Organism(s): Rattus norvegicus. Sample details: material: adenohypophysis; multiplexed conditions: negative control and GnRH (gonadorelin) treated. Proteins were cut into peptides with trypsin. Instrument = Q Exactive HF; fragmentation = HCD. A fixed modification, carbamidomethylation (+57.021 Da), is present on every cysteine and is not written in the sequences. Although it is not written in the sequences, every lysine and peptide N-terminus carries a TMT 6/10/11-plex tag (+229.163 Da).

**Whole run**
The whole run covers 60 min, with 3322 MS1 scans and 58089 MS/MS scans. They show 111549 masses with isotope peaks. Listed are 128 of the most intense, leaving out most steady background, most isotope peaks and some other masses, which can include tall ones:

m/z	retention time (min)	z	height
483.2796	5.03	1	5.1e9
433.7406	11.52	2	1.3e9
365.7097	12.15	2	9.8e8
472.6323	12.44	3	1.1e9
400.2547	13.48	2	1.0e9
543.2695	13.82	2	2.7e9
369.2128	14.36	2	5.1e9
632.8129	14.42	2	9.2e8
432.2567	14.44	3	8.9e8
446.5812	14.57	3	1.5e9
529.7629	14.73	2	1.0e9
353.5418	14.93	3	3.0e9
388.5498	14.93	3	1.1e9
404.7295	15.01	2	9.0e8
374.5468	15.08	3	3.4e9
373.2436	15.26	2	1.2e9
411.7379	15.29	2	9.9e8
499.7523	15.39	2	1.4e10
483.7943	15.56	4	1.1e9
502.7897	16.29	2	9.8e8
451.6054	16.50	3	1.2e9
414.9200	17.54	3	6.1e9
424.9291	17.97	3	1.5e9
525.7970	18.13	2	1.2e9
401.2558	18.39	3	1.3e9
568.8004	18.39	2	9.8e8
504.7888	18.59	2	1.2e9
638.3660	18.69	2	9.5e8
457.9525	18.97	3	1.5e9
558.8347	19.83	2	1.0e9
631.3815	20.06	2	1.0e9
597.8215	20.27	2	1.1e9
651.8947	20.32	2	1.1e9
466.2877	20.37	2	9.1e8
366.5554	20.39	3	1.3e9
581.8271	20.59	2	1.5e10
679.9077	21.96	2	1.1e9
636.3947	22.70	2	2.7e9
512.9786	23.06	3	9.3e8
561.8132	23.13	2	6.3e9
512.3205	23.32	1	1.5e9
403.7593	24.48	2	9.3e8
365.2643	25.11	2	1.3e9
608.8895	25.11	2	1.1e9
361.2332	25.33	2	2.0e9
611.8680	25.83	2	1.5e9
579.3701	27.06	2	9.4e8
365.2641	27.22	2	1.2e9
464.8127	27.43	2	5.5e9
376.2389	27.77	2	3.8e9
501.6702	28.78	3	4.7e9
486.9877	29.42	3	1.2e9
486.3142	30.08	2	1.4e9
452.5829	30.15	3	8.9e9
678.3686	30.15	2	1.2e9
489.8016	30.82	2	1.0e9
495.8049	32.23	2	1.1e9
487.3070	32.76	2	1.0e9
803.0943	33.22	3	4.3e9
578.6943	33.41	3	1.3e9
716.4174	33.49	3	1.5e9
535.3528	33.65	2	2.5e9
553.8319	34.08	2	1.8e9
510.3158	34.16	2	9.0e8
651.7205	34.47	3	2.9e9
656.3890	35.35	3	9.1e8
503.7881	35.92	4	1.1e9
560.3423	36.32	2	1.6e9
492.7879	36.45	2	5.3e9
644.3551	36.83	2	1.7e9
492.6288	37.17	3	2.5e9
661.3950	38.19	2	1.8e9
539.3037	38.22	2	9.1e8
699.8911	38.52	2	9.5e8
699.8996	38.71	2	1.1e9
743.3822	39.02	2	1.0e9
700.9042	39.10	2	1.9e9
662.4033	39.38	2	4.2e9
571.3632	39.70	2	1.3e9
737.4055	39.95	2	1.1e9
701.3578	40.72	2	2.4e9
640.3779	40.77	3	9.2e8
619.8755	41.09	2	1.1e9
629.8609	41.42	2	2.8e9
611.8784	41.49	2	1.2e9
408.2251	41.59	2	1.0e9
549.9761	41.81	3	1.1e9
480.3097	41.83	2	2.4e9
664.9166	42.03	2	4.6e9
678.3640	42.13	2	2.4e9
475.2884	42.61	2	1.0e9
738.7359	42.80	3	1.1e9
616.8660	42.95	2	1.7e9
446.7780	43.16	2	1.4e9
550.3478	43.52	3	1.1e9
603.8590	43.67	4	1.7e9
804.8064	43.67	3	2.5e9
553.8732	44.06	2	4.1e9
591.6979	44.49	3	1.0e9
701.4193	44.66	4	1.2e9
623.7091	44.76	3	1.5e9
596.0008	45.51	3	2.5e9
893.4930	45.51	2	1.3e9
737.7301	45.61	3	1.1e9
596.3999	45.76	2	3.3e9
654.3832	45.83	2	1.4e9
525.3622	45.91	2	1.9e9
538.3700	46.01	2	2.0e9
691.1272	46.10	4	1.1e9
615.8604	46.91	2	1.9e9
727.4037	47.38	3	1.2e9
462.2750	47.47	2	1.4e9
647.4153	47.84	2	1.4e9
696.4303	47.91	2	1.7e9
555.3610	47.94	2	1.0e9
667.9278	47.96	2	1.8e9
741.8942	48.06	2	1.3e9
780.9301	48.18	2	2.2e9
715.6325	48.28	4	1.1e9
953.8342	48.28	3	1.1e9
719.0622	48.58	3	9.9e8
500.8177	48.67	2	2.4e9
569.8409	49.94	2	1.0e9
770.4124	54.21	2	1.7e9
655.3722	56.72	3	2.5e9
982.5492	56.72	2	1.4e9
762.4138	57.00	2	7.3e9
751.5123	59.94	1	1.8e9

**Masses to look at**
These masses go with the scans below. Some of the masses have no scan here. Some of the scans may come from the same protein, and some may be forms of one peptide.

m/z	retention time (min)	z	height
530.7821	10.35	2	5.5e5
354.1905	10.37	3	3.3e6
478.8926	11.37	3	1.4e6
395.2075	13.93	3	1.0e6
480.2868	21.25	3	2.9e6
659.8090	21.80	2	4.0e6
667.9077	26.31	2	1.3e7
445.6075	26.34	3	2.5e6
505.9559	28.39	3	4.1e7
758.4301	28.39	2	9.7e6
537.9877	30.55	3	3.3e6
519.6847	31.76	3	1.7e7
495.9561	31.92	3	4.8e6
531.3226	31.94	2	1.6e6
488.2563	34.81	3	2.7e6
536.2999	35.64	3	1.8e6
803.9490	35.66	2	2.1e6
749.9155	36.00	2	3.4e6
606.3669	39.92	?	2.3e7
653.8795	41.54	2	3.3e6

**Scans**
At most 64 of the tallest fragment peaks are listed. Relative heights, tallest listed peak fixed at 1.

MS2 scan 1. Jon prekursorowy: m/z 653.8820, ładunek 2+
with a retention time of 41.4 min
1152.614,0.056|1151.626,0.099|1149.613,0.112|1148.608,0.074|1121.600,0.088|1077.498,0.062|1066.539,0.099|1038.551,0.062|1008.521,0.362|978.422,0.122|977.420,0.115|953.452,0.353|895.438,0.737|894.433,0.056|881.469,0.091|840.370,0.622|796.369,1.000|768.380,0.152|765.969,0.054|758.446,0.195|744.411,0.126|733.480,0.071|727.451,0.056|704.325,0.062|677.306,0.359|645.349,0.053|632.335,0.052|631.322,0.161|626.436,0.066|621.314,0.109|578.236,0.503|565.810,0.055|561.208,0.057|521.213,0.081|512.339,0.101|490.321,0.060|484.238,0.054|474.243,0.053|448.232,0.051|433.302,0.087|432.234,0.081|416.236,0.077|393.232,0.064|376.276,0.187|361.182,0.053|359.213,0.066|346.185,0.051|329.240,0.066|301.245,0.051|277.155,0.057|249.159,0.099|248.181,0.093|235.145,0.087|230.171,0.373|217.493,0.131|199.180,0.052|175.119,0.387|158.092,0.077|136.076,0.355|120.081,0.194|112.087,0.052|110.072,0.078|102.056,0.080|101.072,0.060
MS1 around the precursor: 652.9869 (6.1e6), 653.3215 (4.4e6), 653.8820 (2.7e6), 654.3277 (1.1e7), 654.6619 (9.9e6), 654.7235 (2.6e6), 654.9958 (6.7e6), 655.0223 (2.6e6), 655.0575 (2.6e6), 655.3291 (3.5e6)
Rank 1: ELVVGIYER
ID confidence: strong
Source protein: IQ motif and SEC7 domain-containing protein 3 (Iqsec3, Q76M68)
Peak identities: imm(E) 102.056, imm(R-NH3) 112.087, imm(Y) 136.076, y1-NH3 158.092, y1 175.119, cleaved tag 230.171, b1 359.213, b5 727.451
Likely interfering peptide: GECQSEGVLFFQGNR (3+), giving y3 346.185, b2 416.236, y4 474.243, y5 621.314, b4 704.325, y6 768.380, y7 881.469, b7 977.420

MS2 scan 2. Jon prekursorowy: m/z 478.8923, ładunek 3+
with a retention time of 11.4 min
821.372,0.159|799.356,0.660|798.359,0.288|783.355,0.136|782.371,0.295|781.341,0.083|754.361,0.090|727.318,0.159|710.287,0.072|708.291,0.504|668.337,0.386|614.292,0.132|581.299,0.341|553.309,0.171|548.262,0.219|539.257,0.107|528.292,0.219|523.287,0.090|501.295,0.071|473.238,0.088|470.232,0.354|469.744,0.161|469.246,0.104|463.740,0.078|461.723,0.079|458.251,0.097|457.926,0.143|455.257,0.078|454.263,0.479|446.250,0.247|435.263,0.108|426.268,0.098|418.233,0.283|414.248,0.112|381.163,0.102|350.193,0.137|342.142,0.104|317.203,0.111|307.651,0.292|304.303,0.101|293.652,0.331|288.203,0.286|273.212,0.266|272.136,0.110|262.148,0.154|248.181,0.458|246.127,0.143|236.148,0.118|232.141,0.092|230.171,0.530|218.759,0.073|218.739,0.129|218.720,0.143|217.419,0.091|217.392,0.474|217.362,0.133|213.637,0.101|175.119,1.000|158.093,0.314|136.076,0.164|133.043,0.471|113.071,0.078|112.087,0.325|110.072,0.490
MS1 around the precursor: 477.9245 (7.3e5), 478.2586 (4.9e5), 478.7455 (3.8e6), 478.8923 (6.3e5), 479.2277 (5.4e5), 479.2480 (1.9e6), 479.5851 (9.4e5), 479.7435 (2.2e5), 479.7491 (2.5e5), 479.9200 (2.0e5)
Rank 1: SHCICMNQR
ID confidence: very strong
Source protein: Alpha-2-macroglobulin (A2m, P06238)
Peak identities: imm(H) 110.072, imm(R-NH3) 112.087, imm(C(cam)) 133.043, y1-NH3 158.093, y1 175.119, cleaved tag 230.171, b3++ 307.651, b1 317.203, a2 426.268, b2 454.263, y4 548.262, b3 614.292, y5 708.291, y6 821.372

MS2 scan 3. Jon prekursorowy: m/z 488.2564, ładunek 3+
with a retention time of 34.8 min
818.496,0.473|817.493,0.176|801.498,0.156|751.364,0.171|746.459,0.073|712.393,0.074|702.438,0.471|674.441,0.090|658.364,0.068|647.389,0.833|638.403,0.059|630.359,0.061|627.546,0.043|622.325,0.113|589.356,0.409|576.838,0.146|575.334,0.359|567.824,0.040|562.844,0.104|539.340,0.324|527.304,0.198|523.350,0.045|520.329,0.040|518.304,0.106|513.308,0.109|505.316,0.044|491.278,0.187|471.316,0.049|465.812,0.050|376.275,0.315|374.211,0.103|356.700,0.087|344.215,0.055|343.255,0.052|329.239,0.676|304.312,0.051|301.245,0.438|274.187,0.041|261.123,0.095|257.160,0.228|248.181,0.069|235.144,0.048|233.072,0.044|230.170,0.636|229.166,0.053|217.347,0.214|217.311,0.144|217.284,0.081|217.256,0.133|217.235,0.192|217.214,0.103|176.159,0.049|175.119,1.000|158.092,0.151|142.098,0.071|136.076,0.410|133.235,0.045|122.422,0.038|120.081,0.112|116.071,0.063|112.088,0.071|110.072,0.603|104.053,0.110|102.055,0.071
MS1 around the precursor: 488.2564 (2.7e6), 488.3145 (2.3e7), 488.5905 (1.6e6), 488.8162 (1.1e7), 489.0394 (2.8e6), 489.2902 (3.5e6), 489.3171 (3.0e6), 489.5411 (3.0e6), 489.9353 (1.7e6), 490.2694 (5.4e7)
Rank 1: NFMEHGLMVR
ID confidence: very strong
Source protein: Similar to UV radiation resistance associated, isoform CRA_d (Uvrag, A6I6F4)
Peak identities: imm(E) 102.055, imm(M) 104.053, imm(H) 110.072, imm(R-NH3) 112.088, imm(F) 120.081, y1-NH3 158.092, y1 175.119, cleaved tag 230.170, y2-NH3 257.160, y2 274.187, b1 344.215, y6++ 356.700, b2 491.278, y5 575.334, b3 622.325, y6 712.393, b4 751.364

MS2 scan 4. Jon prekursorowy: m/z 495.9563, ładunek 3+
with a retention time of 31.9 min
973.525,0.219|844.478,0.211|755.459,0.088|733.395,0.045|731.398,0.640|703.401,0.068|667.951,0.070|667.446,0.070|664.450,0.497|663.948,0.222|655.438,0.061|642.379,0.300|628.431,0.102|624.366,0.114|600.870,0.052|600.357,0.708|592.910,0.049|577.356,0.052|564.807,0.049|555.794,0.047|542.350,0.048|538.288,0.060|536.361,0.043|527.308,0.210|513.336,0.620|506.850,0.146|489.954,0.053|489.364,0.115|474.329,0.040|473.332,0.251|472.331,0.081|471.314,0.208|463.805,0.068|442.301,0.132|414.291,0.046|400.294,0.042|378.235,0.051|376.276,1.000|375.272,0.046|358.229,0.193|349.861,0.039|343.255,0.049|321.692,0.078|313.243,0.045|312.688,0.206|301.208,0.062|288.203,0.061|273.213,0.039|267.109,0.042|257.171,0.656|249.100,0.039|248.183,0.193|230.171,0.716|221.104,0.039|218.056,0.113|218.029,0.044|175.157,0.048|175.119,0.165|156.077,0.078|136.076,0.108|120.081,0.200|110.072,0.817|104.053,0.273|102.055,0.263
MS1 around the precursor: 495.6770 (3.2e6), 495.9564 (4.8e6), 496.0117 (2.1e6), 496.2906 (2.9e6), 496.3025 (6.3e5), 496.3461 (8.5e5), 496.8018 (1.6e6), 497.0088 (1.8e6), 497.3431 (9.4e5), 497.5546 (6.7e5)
Rank 1: QIEMLEHK
ID confidence: very strong
Source protein: IQ motif and SEC7 domain-containing protein 3 (Iqsec3, Q76M68)
Peak identities: imm(E) 102.055, imm(M) 104.053, imm(H) 110.072, cleaved tag 230.171, int. EH-H2O 249.100, y2++ 257.171, int. EH 267.109, y3-H2O++ 312.688, y3++ 321.692, b1 358.229, y1 376.276, y4++ 378.235, b2 471.314, prec-H2O+++ 489.954, y2 513.336, b7++ 555.794, b3 600.357, y3-H2O 624.366, y3 642.379, a4 703.401, b4 731.398, y4 755.459, b5 844.478, b6 973.525

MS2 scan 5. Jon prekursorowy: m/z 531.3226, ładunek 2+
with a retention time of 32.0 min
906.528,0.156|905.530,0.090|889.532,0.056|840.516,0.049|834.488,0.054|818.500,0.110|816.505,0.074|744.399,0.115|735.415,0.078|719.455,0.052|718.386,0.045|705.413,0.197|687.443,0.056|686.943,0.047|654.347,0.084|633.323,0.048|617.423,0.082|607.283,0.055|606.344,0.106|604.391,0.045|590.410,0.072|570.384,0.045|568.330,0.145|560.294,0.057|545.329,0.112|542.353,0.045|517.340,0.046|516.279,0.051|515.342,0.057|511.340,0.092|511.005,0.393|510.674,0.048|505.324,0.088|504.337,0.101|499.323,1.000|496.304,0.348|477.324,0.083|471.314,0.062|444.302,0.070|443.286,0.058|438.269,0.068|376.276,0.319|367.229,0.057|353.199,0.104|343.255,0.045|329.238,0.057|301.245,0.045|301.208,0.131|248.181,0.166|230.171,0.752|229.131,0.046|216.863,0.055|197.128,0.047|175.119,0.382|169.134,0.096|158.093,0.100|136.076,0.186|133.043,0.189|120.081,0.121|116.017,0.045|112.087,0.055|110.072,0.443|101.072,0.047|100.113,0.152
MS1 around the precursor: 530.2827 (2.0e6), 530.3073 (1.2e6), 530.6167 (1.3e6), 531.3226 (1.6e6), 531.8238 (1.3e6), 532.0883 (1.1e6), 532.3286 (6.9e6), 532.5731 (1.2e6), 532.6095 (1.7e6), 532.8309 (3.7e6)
Rank 1: AVGLLGM[+15.9949]R
ID confidence: moderate
Source protein: IQ motif and SEC7 domain-containing protein 3 (Iqsec3, Q76M68), if the peptide is right
Peak identities: imm(R-NH3) 112.087, y1-NH3 158.093, y1 175.119, cleaved tag 230.171, b1 301.208, prec-CH4SO++ 499.323, b4 570.384, y7-NH3 744.399

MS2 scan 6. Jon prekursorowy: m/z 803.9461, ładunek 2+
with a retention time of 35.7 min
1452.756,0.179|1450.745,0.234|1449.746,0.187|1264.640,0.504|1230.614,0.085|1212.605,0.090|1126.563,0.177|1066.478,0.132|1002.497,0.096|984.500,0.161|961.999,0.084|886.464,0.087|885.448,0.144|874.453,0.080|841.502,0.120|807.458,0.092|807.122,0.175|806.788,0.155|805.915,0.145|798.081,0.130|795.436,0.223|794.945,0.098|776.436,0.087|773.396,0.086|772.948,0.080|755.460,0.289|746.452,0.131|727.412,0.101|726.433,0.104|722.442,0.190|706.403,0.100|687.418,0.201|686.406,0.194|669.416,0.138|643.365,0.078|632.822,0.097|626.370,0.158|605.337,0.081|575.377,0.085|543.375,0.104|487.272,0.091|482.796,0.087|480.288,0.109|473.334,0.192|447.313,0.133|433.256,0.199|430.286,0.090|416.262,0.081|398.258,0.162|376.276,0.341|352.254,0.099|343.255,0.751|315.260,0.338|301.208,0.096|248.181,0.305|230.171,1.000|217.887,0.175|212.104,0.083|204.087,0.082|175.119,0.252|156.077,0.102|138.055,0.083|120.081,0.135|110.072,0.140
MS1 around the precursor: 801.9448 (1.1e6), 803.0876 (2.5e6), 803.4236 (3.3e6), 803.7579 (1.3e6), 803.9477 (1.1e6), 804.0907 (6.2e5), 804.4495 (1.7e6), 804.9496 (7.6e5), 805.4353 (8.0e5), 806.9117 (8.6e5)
Rank 1: LPNSEDFQAK
ID confidence: very strong
Source protein: Similar to UV radiation resistance associated, isoform CRA_d (Uvrag, A6I6F4)
Peak identities: imm(F) 120.081, cleaved tag 230.171, a1 315.260, b1 343.255, y1 376.276, y2-NH3 430.286, y2 447.313, y3 575.377, y9++ 632.822, y4 722.442, prec-H2O++ 794.945, prec-NH3++ 795.436, b6 885.448, y9 1264.640

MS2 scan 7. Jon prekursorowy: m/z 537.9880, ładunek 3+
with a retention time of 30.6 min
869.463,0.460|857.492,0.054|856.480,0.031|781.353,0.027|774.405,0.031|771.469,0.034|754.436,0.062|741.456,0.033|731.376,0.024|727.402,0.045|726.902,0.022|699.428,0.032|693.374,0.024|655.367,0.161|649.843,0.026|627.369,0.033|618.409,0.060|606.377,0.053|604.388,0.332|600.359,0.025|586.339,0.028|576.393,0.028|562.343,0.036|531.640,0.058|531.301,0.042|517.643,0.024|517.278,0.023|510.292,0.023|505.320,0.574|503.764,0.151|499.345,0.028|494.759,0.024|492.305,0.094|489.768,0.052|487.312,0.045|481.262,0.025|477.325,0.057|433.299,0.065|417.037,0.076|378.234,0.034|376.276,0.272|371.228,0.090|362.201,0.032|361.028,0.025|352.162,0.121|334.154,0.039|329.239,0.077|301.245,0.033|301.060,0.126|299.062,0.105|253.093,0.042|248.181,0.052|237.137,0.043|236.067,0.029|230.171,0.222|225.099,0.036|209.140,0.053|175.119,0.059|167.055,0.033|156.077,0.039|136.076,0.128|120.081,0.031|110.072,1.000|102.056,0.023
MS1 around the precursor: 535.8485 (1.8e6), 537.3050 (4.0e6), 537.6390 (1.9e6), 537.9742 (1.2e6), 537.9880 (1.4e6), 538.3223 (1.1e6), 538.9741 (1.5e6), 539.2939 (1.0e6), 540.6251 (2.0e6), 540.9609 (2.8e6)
Rank 1: Q[+0.9840]QLVASHLEK
ID confidence: moderate
Runners-up: QQ[+0.9840]LVASHLEK (very weak)
Source protein: Dynactin subunit 2 (Dctn2, Q6AYH5)
Peak identities (first sequence): imm(E) 102.056, imm(H) 110.072, cleaved tag 230.171, int. LVAS 371.228, y1 376.276, y4++ 378.234, y2-H2O 487.312, y2 505.320, b3 600.359, y3 618.409, y9++ 627.369, b4 699.428, b6 857.492

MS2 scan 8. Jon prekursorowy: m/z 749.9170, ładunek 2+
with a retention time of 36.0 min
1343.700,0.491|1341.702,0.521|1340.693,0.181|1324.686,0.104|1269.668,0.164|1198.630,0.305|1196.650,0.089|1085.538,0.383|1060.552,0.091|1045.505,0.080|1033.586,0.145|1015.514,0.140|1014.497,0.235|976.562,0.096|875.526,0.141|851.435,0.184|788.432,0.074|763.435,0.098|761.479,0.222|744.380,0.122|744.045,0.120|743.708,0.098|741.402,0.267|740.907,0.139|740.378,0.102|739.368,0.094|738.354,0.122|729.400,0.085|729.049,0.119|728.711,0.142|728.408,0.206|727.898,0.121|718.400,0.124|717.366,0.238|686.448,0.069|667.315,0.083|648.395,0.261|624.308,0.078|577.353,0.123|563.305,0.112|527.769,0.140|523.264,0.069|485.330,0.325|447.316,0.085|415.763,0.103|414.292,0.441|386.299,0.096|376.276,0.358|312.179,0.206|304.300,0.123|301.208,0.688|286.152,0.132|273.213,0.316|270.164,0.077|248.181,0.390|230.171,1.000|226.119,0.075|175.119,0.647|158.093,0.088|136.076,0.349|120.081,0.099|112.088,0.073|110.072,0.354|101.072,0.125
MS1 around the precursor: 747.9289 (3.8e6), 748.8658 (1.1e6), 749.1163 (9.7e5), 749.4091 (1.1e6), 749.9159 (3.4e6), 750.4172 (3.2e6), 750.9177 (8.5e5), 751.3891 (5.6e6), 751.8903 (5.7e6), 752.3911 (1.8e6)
Rank 1: AIAYLNTGYQR
ID confidence: very strong
Source protein: Alpha-2-macroglobulin (A2m, P06238)
Peak identities: imm(Q) 101.072, imm(R-NH3) 112.088, imm(Y) 136.076, y1-NH3 158.093, y1 175.119, cleaved tag 230.171, a1 273.213, y2-NH3 286.152, b1 301.208, a2 386.299, b2 414.292, b3 485.330, y4 523.264, y5 624.308, b4 648.395, y6 738.354, prec-H2O++ 740.907, prec-NH3++ 741.402, b5 761.479, y7 851.435, b6 875.526, b7 976.562, y8 1014.497, b8 1033.586, y9 1085.538, b9 1196.650, y10 1198.630

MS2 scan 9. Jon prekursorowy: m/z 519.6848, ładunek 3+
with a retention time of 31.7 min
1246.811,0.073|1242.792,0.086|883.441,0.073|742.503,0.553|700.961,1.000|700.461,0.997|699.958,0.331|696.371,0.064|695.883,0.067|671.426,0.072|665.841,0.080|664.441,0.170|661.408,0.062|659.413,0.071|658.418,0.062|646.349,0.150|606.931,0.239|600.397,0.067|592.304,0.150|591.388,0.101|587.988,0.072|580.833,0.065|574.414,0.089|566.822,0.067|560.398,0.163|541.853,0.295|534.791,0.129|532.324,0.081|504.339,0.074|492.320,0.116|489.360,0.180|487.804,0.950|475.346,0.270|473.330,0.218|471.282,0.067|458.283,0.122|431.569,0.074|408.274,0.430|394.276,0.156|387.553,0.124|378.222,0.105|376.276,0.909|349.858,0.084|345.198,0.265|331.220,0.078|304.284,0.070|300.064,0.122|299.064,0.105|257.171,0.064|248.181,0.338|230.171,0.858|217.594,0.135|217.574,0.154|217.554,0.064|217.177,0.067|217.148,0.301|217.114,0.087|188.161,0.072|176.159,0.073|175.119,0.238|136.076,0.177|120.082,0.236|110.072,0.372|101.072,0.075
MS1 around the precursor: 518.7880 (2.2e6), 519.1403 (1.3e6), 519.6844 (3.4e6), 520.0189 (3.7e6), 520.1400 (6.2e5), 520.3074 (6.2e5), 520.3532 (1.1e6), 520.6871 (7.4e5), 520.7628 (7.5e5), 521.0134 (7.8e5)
Rank 1: DLKPAVVK
ID confidence: very strong
Source protein: Alpha-2-macroglobulin (A2m, P06238)
Peak identities: cleaved tag 230.171, b1 345.198, y1 376.276, b3++ 408.274, b2 458.283, y2 475.346, b5++ 492.320, b6++ 541.853, y3 574.414, b7++ 591.388, y7++ 606.931, y5 742.503

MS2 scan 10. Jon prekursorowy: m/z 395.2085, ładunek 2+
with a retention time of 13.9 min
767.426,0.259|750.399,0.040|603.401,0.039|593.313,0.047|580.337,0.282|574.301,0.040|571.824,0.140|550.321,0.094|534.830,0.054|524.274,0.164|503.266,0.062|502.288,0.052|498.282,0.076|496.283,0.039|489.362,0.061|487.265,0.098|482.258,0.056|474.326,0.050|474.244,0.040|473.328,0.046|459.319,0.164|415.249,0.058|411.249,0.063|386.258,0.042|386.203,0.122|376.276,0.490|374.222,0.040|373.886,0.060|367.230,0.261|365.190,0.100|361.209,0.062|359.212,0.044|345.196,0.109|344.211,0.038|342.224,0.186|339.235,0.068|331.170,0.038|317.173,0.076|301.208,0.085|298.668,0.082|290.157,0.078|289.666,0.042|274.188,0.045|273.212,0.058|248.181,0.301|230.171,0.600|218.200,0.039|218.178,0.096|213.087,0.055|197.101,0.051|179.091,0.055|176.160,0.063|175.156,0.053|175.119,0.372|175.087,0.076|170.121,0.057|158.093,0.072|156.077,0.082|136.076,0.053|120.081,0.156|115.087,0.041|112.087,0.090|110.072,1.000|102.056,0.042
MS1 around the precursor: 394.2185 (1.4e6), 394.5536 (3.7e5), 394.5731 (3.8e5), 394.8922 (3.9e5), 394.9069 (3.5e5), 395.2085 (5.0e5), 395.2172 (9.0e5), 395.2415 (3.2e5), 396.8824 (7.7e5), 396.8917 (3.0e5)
Rank 1: unassigned

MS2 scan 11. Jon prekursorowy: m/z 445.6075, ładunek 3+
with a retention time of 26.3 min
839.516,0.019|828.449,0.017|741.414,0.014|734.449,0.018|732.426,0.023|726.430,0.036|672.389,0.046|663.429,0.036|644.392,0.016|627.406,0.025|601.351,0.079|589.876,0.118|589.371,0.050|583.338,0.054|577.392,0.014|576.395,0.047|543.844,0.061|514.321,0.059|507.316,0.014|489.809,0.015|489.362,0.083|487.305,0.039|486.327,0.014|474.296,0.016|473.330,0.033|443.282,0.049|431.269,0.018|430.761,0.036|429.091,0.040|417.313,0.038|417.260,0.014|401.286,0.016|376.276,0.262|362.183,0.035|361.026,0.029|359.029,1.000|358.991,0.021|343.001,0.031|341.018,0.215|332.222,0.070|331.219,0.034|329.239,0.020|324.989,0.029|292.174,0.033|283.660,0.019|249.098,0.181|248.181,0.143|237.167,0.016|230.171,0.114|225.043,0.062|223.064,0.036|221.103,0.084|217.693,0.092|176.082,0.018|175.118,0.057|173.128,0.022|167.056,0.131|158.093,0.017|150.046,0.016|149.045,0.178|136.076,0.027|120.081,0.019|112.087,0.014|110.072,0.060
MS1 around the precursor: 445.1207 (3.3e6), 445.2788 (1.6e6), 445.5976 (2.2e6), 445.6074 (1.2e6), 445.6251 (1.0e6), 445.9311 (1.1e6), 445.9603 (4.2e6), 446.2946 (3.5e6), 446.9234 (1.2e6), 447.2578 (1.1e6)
Rank 1: VNASASSLK
ID confidence: very strong
Source protein: Fascin (Fscn1, P85845)
Peak identities: cleaved tag 230.171, b1 329.239, y1 376.276, b2 443.282, a3 486.327, y2 489.362, b3 514.321, y3 576.395, b4-H2O 583.338, b4 601.351, a5 644.392, y4 663.429, b5 672.389, b6-H2O 741.414, b7-H2O 828.449

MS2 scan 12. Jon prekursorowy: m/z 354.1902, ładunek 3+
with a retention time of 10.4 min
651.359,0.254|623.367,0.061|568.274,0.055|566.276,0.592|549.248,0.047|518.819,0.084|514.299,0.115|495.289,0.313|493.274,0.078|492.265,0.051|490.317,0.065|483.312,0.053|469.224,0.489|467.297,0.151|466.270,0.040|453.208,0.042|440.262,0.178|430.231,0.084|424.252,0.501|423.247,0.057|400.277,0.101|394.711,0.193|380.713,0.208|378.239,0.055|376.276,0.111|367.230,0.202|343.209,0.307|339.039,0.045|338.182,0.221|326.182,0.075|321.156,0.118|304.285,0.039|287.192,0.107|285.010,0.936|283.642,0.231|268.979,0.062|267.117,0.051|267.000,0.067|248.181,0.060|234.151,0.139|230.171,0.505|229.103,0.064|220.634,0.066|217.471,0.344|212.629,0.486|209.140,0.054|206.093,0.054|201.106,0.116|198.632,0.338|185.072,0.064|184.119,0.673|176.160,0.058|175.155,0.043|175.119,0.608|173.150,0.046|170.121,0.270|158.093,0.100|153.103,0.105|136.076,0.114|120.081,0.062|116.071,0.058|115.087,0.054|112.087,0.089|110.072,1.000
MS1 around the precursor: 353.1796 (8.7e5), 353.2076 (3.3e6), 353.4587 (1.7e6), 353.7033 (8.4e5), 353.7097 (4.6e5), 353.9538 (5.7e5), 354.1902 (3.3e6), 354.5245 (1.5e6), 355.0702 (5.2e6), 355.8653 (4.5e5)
Rank 1: HGAPMYR
ID confidence: very strong
Source protein: Adenosine 3'-phospho 5'-phosphosulfate transporter 1 (Slc35b2, F7FLA1)
Peak identities: imm(H) 110.072, imm(R-NH3) 112.087, imm(Y) 136.076, y1-NH3 158.093, y1 175.119, b1++ 184.119, int. PM-CO 201.106, b2++ 212.629, int. PM 229.103, cleaved tag 230.171, y4++ 283.642, y2-NH3 321.156, y2 338.182, b1 367.230, b2 424.252, a3 467.297, y3 469.224, b3 495.289, y4-NH3 549.248, y4 566.276

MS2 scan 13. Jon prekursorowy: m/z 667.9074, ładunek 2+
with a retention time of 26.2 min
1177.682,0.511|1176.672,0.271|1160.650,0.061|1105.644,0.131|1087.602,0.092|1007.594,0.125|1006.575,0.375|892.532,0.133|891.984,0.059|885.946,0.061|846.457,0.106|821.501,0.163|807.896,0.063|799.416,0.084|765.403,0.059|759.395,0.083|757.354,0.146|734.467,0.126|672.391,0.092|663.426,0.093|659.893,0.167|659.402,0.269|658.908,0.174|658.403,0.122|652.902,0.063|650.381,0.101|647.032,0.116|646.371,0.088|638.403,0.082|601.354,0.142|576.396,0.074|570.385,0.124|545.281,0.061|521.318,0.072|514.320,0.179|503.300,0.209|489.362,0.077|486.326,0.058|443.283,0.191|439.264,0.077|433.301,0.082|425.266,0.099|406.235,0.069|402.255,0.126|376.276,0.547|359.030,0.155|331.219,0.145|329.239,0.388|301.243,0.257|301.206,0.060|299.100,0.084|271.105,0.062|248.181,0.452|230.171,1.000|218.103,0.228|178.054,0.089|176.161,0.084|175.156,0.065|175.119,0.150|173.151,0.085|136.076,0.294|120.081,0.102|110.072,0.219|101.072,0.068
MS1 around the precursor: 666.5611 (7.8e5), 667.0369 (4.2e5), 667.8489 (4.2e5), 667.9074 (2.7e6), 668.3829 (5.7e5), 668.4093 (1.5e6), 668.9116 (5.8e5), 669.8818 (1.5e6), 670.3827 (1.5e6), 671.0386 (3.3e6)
The same neutral mass as scan 11, at another charge and at about the same time. The peaks in common include scan 11's b2, b3, b4, b5, y1, y2, y3 and y4.
Rank 1: VNASASSLK
ID confidence: very strong
Source protein: Fascin (Fscn1, P85845)
Peak identities: cleaved tag 230.171, a1 301.243, b1 329.239, y1 376.276, b2 443.283, a3 486.326, y2 489.362, b3 514.320, y3 576.396, b4 601.354, prec-H2O++ 658.908, prec-NH3++ 659.402, y4 663.426, b5 672.391, y5 734.467, y6 821.501, b7 846.457, y7 892.532, y8 1006.575

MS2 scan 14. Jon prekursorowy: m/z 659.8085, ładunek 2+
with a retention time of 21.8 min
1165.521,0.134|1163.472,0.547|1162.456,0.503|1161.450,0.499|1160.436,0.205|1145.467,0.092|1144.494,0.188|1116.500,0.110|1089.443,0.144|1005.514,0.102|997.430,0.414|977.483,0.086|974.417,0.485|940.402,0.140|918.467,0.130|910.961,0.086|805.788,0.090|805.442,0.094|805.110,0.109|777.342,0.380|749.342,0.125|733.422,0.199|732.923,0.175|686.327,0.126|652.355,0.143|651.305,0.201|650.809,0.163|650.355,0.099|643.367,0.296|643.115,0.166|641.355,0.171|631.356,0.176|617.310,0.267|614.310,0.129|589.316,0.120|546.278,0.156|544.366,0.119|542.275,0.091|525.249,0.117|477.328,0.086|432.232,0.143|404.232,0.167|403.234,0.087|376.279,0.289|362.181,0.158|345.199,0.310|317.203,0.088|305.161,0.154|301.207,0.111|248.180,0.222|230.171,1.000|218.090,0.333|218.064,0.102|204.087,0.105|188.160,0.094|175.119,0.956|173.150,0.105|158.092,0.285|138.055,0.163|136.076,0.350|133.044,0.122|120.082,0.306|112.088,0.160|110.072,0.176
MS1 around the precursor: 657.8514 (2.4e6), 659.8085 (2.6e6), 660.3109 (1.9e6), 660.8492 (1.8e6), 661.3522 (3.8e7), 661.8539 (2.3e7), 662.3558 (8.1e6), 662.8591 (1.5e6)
Rank 1: DSNACYGFR
ID confidence: very strong
Source protein: Alpha-2-macroglobulin (A2m, P06238)
Peak identities: imm(R-NH3) 112.088, imm(F) 120.082, imm(C(cam)) 133.044, imm(Y) 136.076, y1-NH3 158.092, y1 175.119, cleaved tag 230.171, y2-NH3 305.161, a1 317.203, b1 345.199, y3-NH3 362.181, a2 404.232, b2 432.232, y4-NH3 525.249, y4 542.275, b3 546.278, a4 589.316, b4 617.310, prec-H2O++ 650.809, prec-NH3++ 651.305, a5 749.342, b5 777.342, b6 940.402, y8 974.417, b7 997.430, a8 1116.500, b8 1144.494

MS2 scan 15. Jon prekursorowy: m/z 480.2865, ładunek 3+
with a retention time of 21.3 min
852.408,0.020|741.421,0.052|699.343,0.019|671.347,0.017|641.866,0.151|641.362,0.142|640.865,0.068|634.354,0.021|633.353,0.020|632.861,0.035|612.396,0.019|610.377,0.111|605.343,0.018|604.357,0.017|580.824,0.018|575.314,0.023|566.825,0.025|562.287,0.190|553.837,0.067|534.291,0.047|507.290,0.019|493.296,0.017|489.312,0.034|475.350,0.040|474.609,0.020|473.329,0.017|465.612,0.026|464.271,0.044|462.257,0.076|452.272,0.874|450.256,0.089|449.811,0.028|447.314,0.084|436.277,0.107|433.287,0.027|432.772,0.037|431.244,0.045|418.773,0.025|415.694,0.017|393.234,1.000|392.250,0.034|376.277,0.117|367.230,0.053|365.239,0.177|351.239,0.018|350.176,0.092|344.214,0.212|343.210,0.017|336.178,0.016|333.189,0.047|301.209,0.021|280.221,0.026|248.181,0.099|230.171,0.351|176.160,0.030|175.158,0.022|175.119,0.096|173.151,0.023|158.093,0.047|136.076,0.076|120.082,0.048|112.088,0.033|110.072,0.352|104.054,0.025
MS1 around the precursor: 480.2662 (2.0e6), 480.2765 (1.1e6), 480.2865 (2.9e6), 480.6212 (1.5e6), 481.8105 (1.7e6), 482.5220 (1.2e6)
Rank 1: KNYLETGR
ID confidence: strong
Source protein: Adenosine 3'-phospho 5'-phosphosulfate transporter 1 (Slc35b2, F7FLA1)
Peak identities: imm(R-NH3) 112.088, imm(Y) 136.076, y1-NH3 158.093, y1 175.119, cleaved tag 230.171, y3 333.189, b2++ 351.239, b3++ 432.772, prec-NH3+++ 474.609, b4++ 489.312, b5++ 553.837, y5 575.314, b6++ 604.357, b7++ 632.861, y7 852.408

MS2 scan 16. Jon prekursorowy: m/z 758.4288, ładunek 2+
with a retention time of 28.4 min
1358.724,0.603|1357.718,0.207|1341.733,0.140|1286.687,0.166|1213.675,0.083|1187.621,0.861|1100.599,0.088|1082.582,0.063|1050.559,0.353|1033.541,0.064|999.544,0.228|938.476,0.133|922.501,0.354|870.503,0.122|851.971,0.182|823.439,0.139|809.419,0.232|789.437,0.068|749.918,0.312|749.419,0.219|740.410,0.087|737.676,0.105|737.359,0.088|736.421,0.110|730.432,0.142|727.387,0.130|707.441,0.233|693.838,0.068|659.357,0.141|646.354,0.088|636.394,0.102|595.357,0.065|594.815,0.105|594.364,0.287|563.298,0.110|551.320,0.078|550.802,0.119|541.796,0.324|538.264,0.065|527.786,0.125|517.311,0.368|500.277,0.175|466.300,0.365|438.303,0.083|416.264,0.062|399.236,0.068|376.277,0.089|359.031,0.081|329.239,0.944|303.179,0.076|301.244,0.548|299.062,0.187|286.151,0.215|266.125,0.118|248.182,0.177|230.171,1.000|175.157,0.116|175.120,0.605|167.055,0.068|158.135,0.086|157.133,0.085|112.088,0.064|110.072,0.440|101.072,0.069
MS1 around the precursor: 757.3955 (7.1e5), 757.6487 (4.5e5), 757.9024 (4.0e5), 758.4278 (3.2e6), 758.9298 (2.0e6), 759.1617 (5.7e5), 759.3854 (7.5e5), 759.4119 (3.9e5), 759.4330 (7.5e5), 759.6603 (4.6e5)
Rank 1: VHQLYETIQR
ID confidence: very strong
Source protein: Dynactin subunit 2 (Dctn2, Q6AYH5)
Peak identities: imm(Q) 101.072, imm(H) 110.072, imm(R-NH3) 112.088, y1 175.120, cleaved tag 230.171, int. HQ 266.125, y2-NH3 286.151, a1 301.244, y2 303.179, b1 329.239, y3-NH3 399.236, y3 416.264, a2 438.303, b2 466.300, b6++ 500.277, y4 517.311, b7-H2O++ 541.796, b7++ 550.802, b3 594.364, y5 646.354, b4 707.441, prec-H2O++ 749.419, prec-NH3++ 749.918, y6 809.419, b5 870.503, y7 922.501, b6 999.544, y8-NH3 1033.541, y8 1050.559, b7-H2O 1082.582, b7 1100.599, y9 1187.621, b8 1213.675, b9 1341.733

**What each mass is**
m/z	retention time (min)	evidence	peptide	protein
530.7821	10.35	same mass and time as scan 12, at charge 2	HGAPMYR	Slc35b2
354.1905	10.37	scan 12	HGAPMYR	Slc35b2
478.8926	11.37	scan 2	SHCICMNQR	A2m
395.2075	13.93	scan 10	no label	-
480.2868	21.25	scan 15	KNYLETGR	Slc35b2
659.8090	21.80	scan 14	DSNACYGFR	A2m
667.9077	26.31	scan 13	VNASASSLK	Fscn1
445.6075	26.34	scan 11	VNASASSLK	Fscn1
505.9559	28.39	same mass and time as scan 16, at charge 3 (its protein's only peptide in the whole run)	VHQLYETIQR	Dctn2 (rests on one peptide)
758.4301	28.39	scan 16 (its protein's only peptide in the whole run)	VHQLYETIQR	Dctn2 (rests on one peptide)
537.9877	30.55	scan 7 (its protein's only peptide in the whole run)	Q[+0.9840]QLVASHLEK (site uncertain)	Dctn2 (rests on one peptide)
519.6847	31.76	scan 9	DLKPAVVK	A2m
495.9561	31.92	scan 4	QIEMLEHK	Iqsec3
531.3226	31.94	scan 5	AVGLLGM[+15.9949]R (uncertain)	Iqsec3, if the peptide is right
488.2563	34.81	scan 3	NFMEHGLMVR	Uvrag
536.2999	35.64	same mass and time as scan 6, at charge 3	LPNSEDFQAK	Uvrag
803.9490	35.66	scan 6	LPNSEDFQAK	Uvrag
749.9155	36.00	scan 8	AIAYLNTGYQR	A2m
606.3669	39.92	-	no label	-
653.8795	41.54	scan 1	ELVVGIYER	Iqsec3

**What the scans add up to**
- Scans 1 and 4: 2 peptides of IQ motif and SEC7 domain-containing protein 3 (Iqsec3, Q76M68). These scans cover residues 297-304 and 827-835 of its 1194 residues. Scan 5 may belong here too.
- Scans 2, 8, 9 and 14: 4 peptides of Alpha-2-macroglobulin (A2m, P06238). These scans cover residues 430-438, 843-851, 1002-1012 and 1439-1446 of its 1472 residues.
- Scans 3 and 6: 2 peptides of Similar to UV radiation resistance associated, isoform CRA_d (Uvrag, A6I6F4). These scans cover residues 345-354 and 455-464 of its 698 residues.
- Scans 7 and 16: 2 peptides of Dynactin subunit 2 (Dctn2, Q6AYH5). These scans cover residues 147-156 and 310-319 of its 402 residues.
- Scans 12 and 15: 2 peptides of Adenosine 3'-phospho 5'-phosphosulfate transporter 1 (Slc35b2, F7FLA1). These scans cover residues 64-71 and 180-186 of its 432 residues.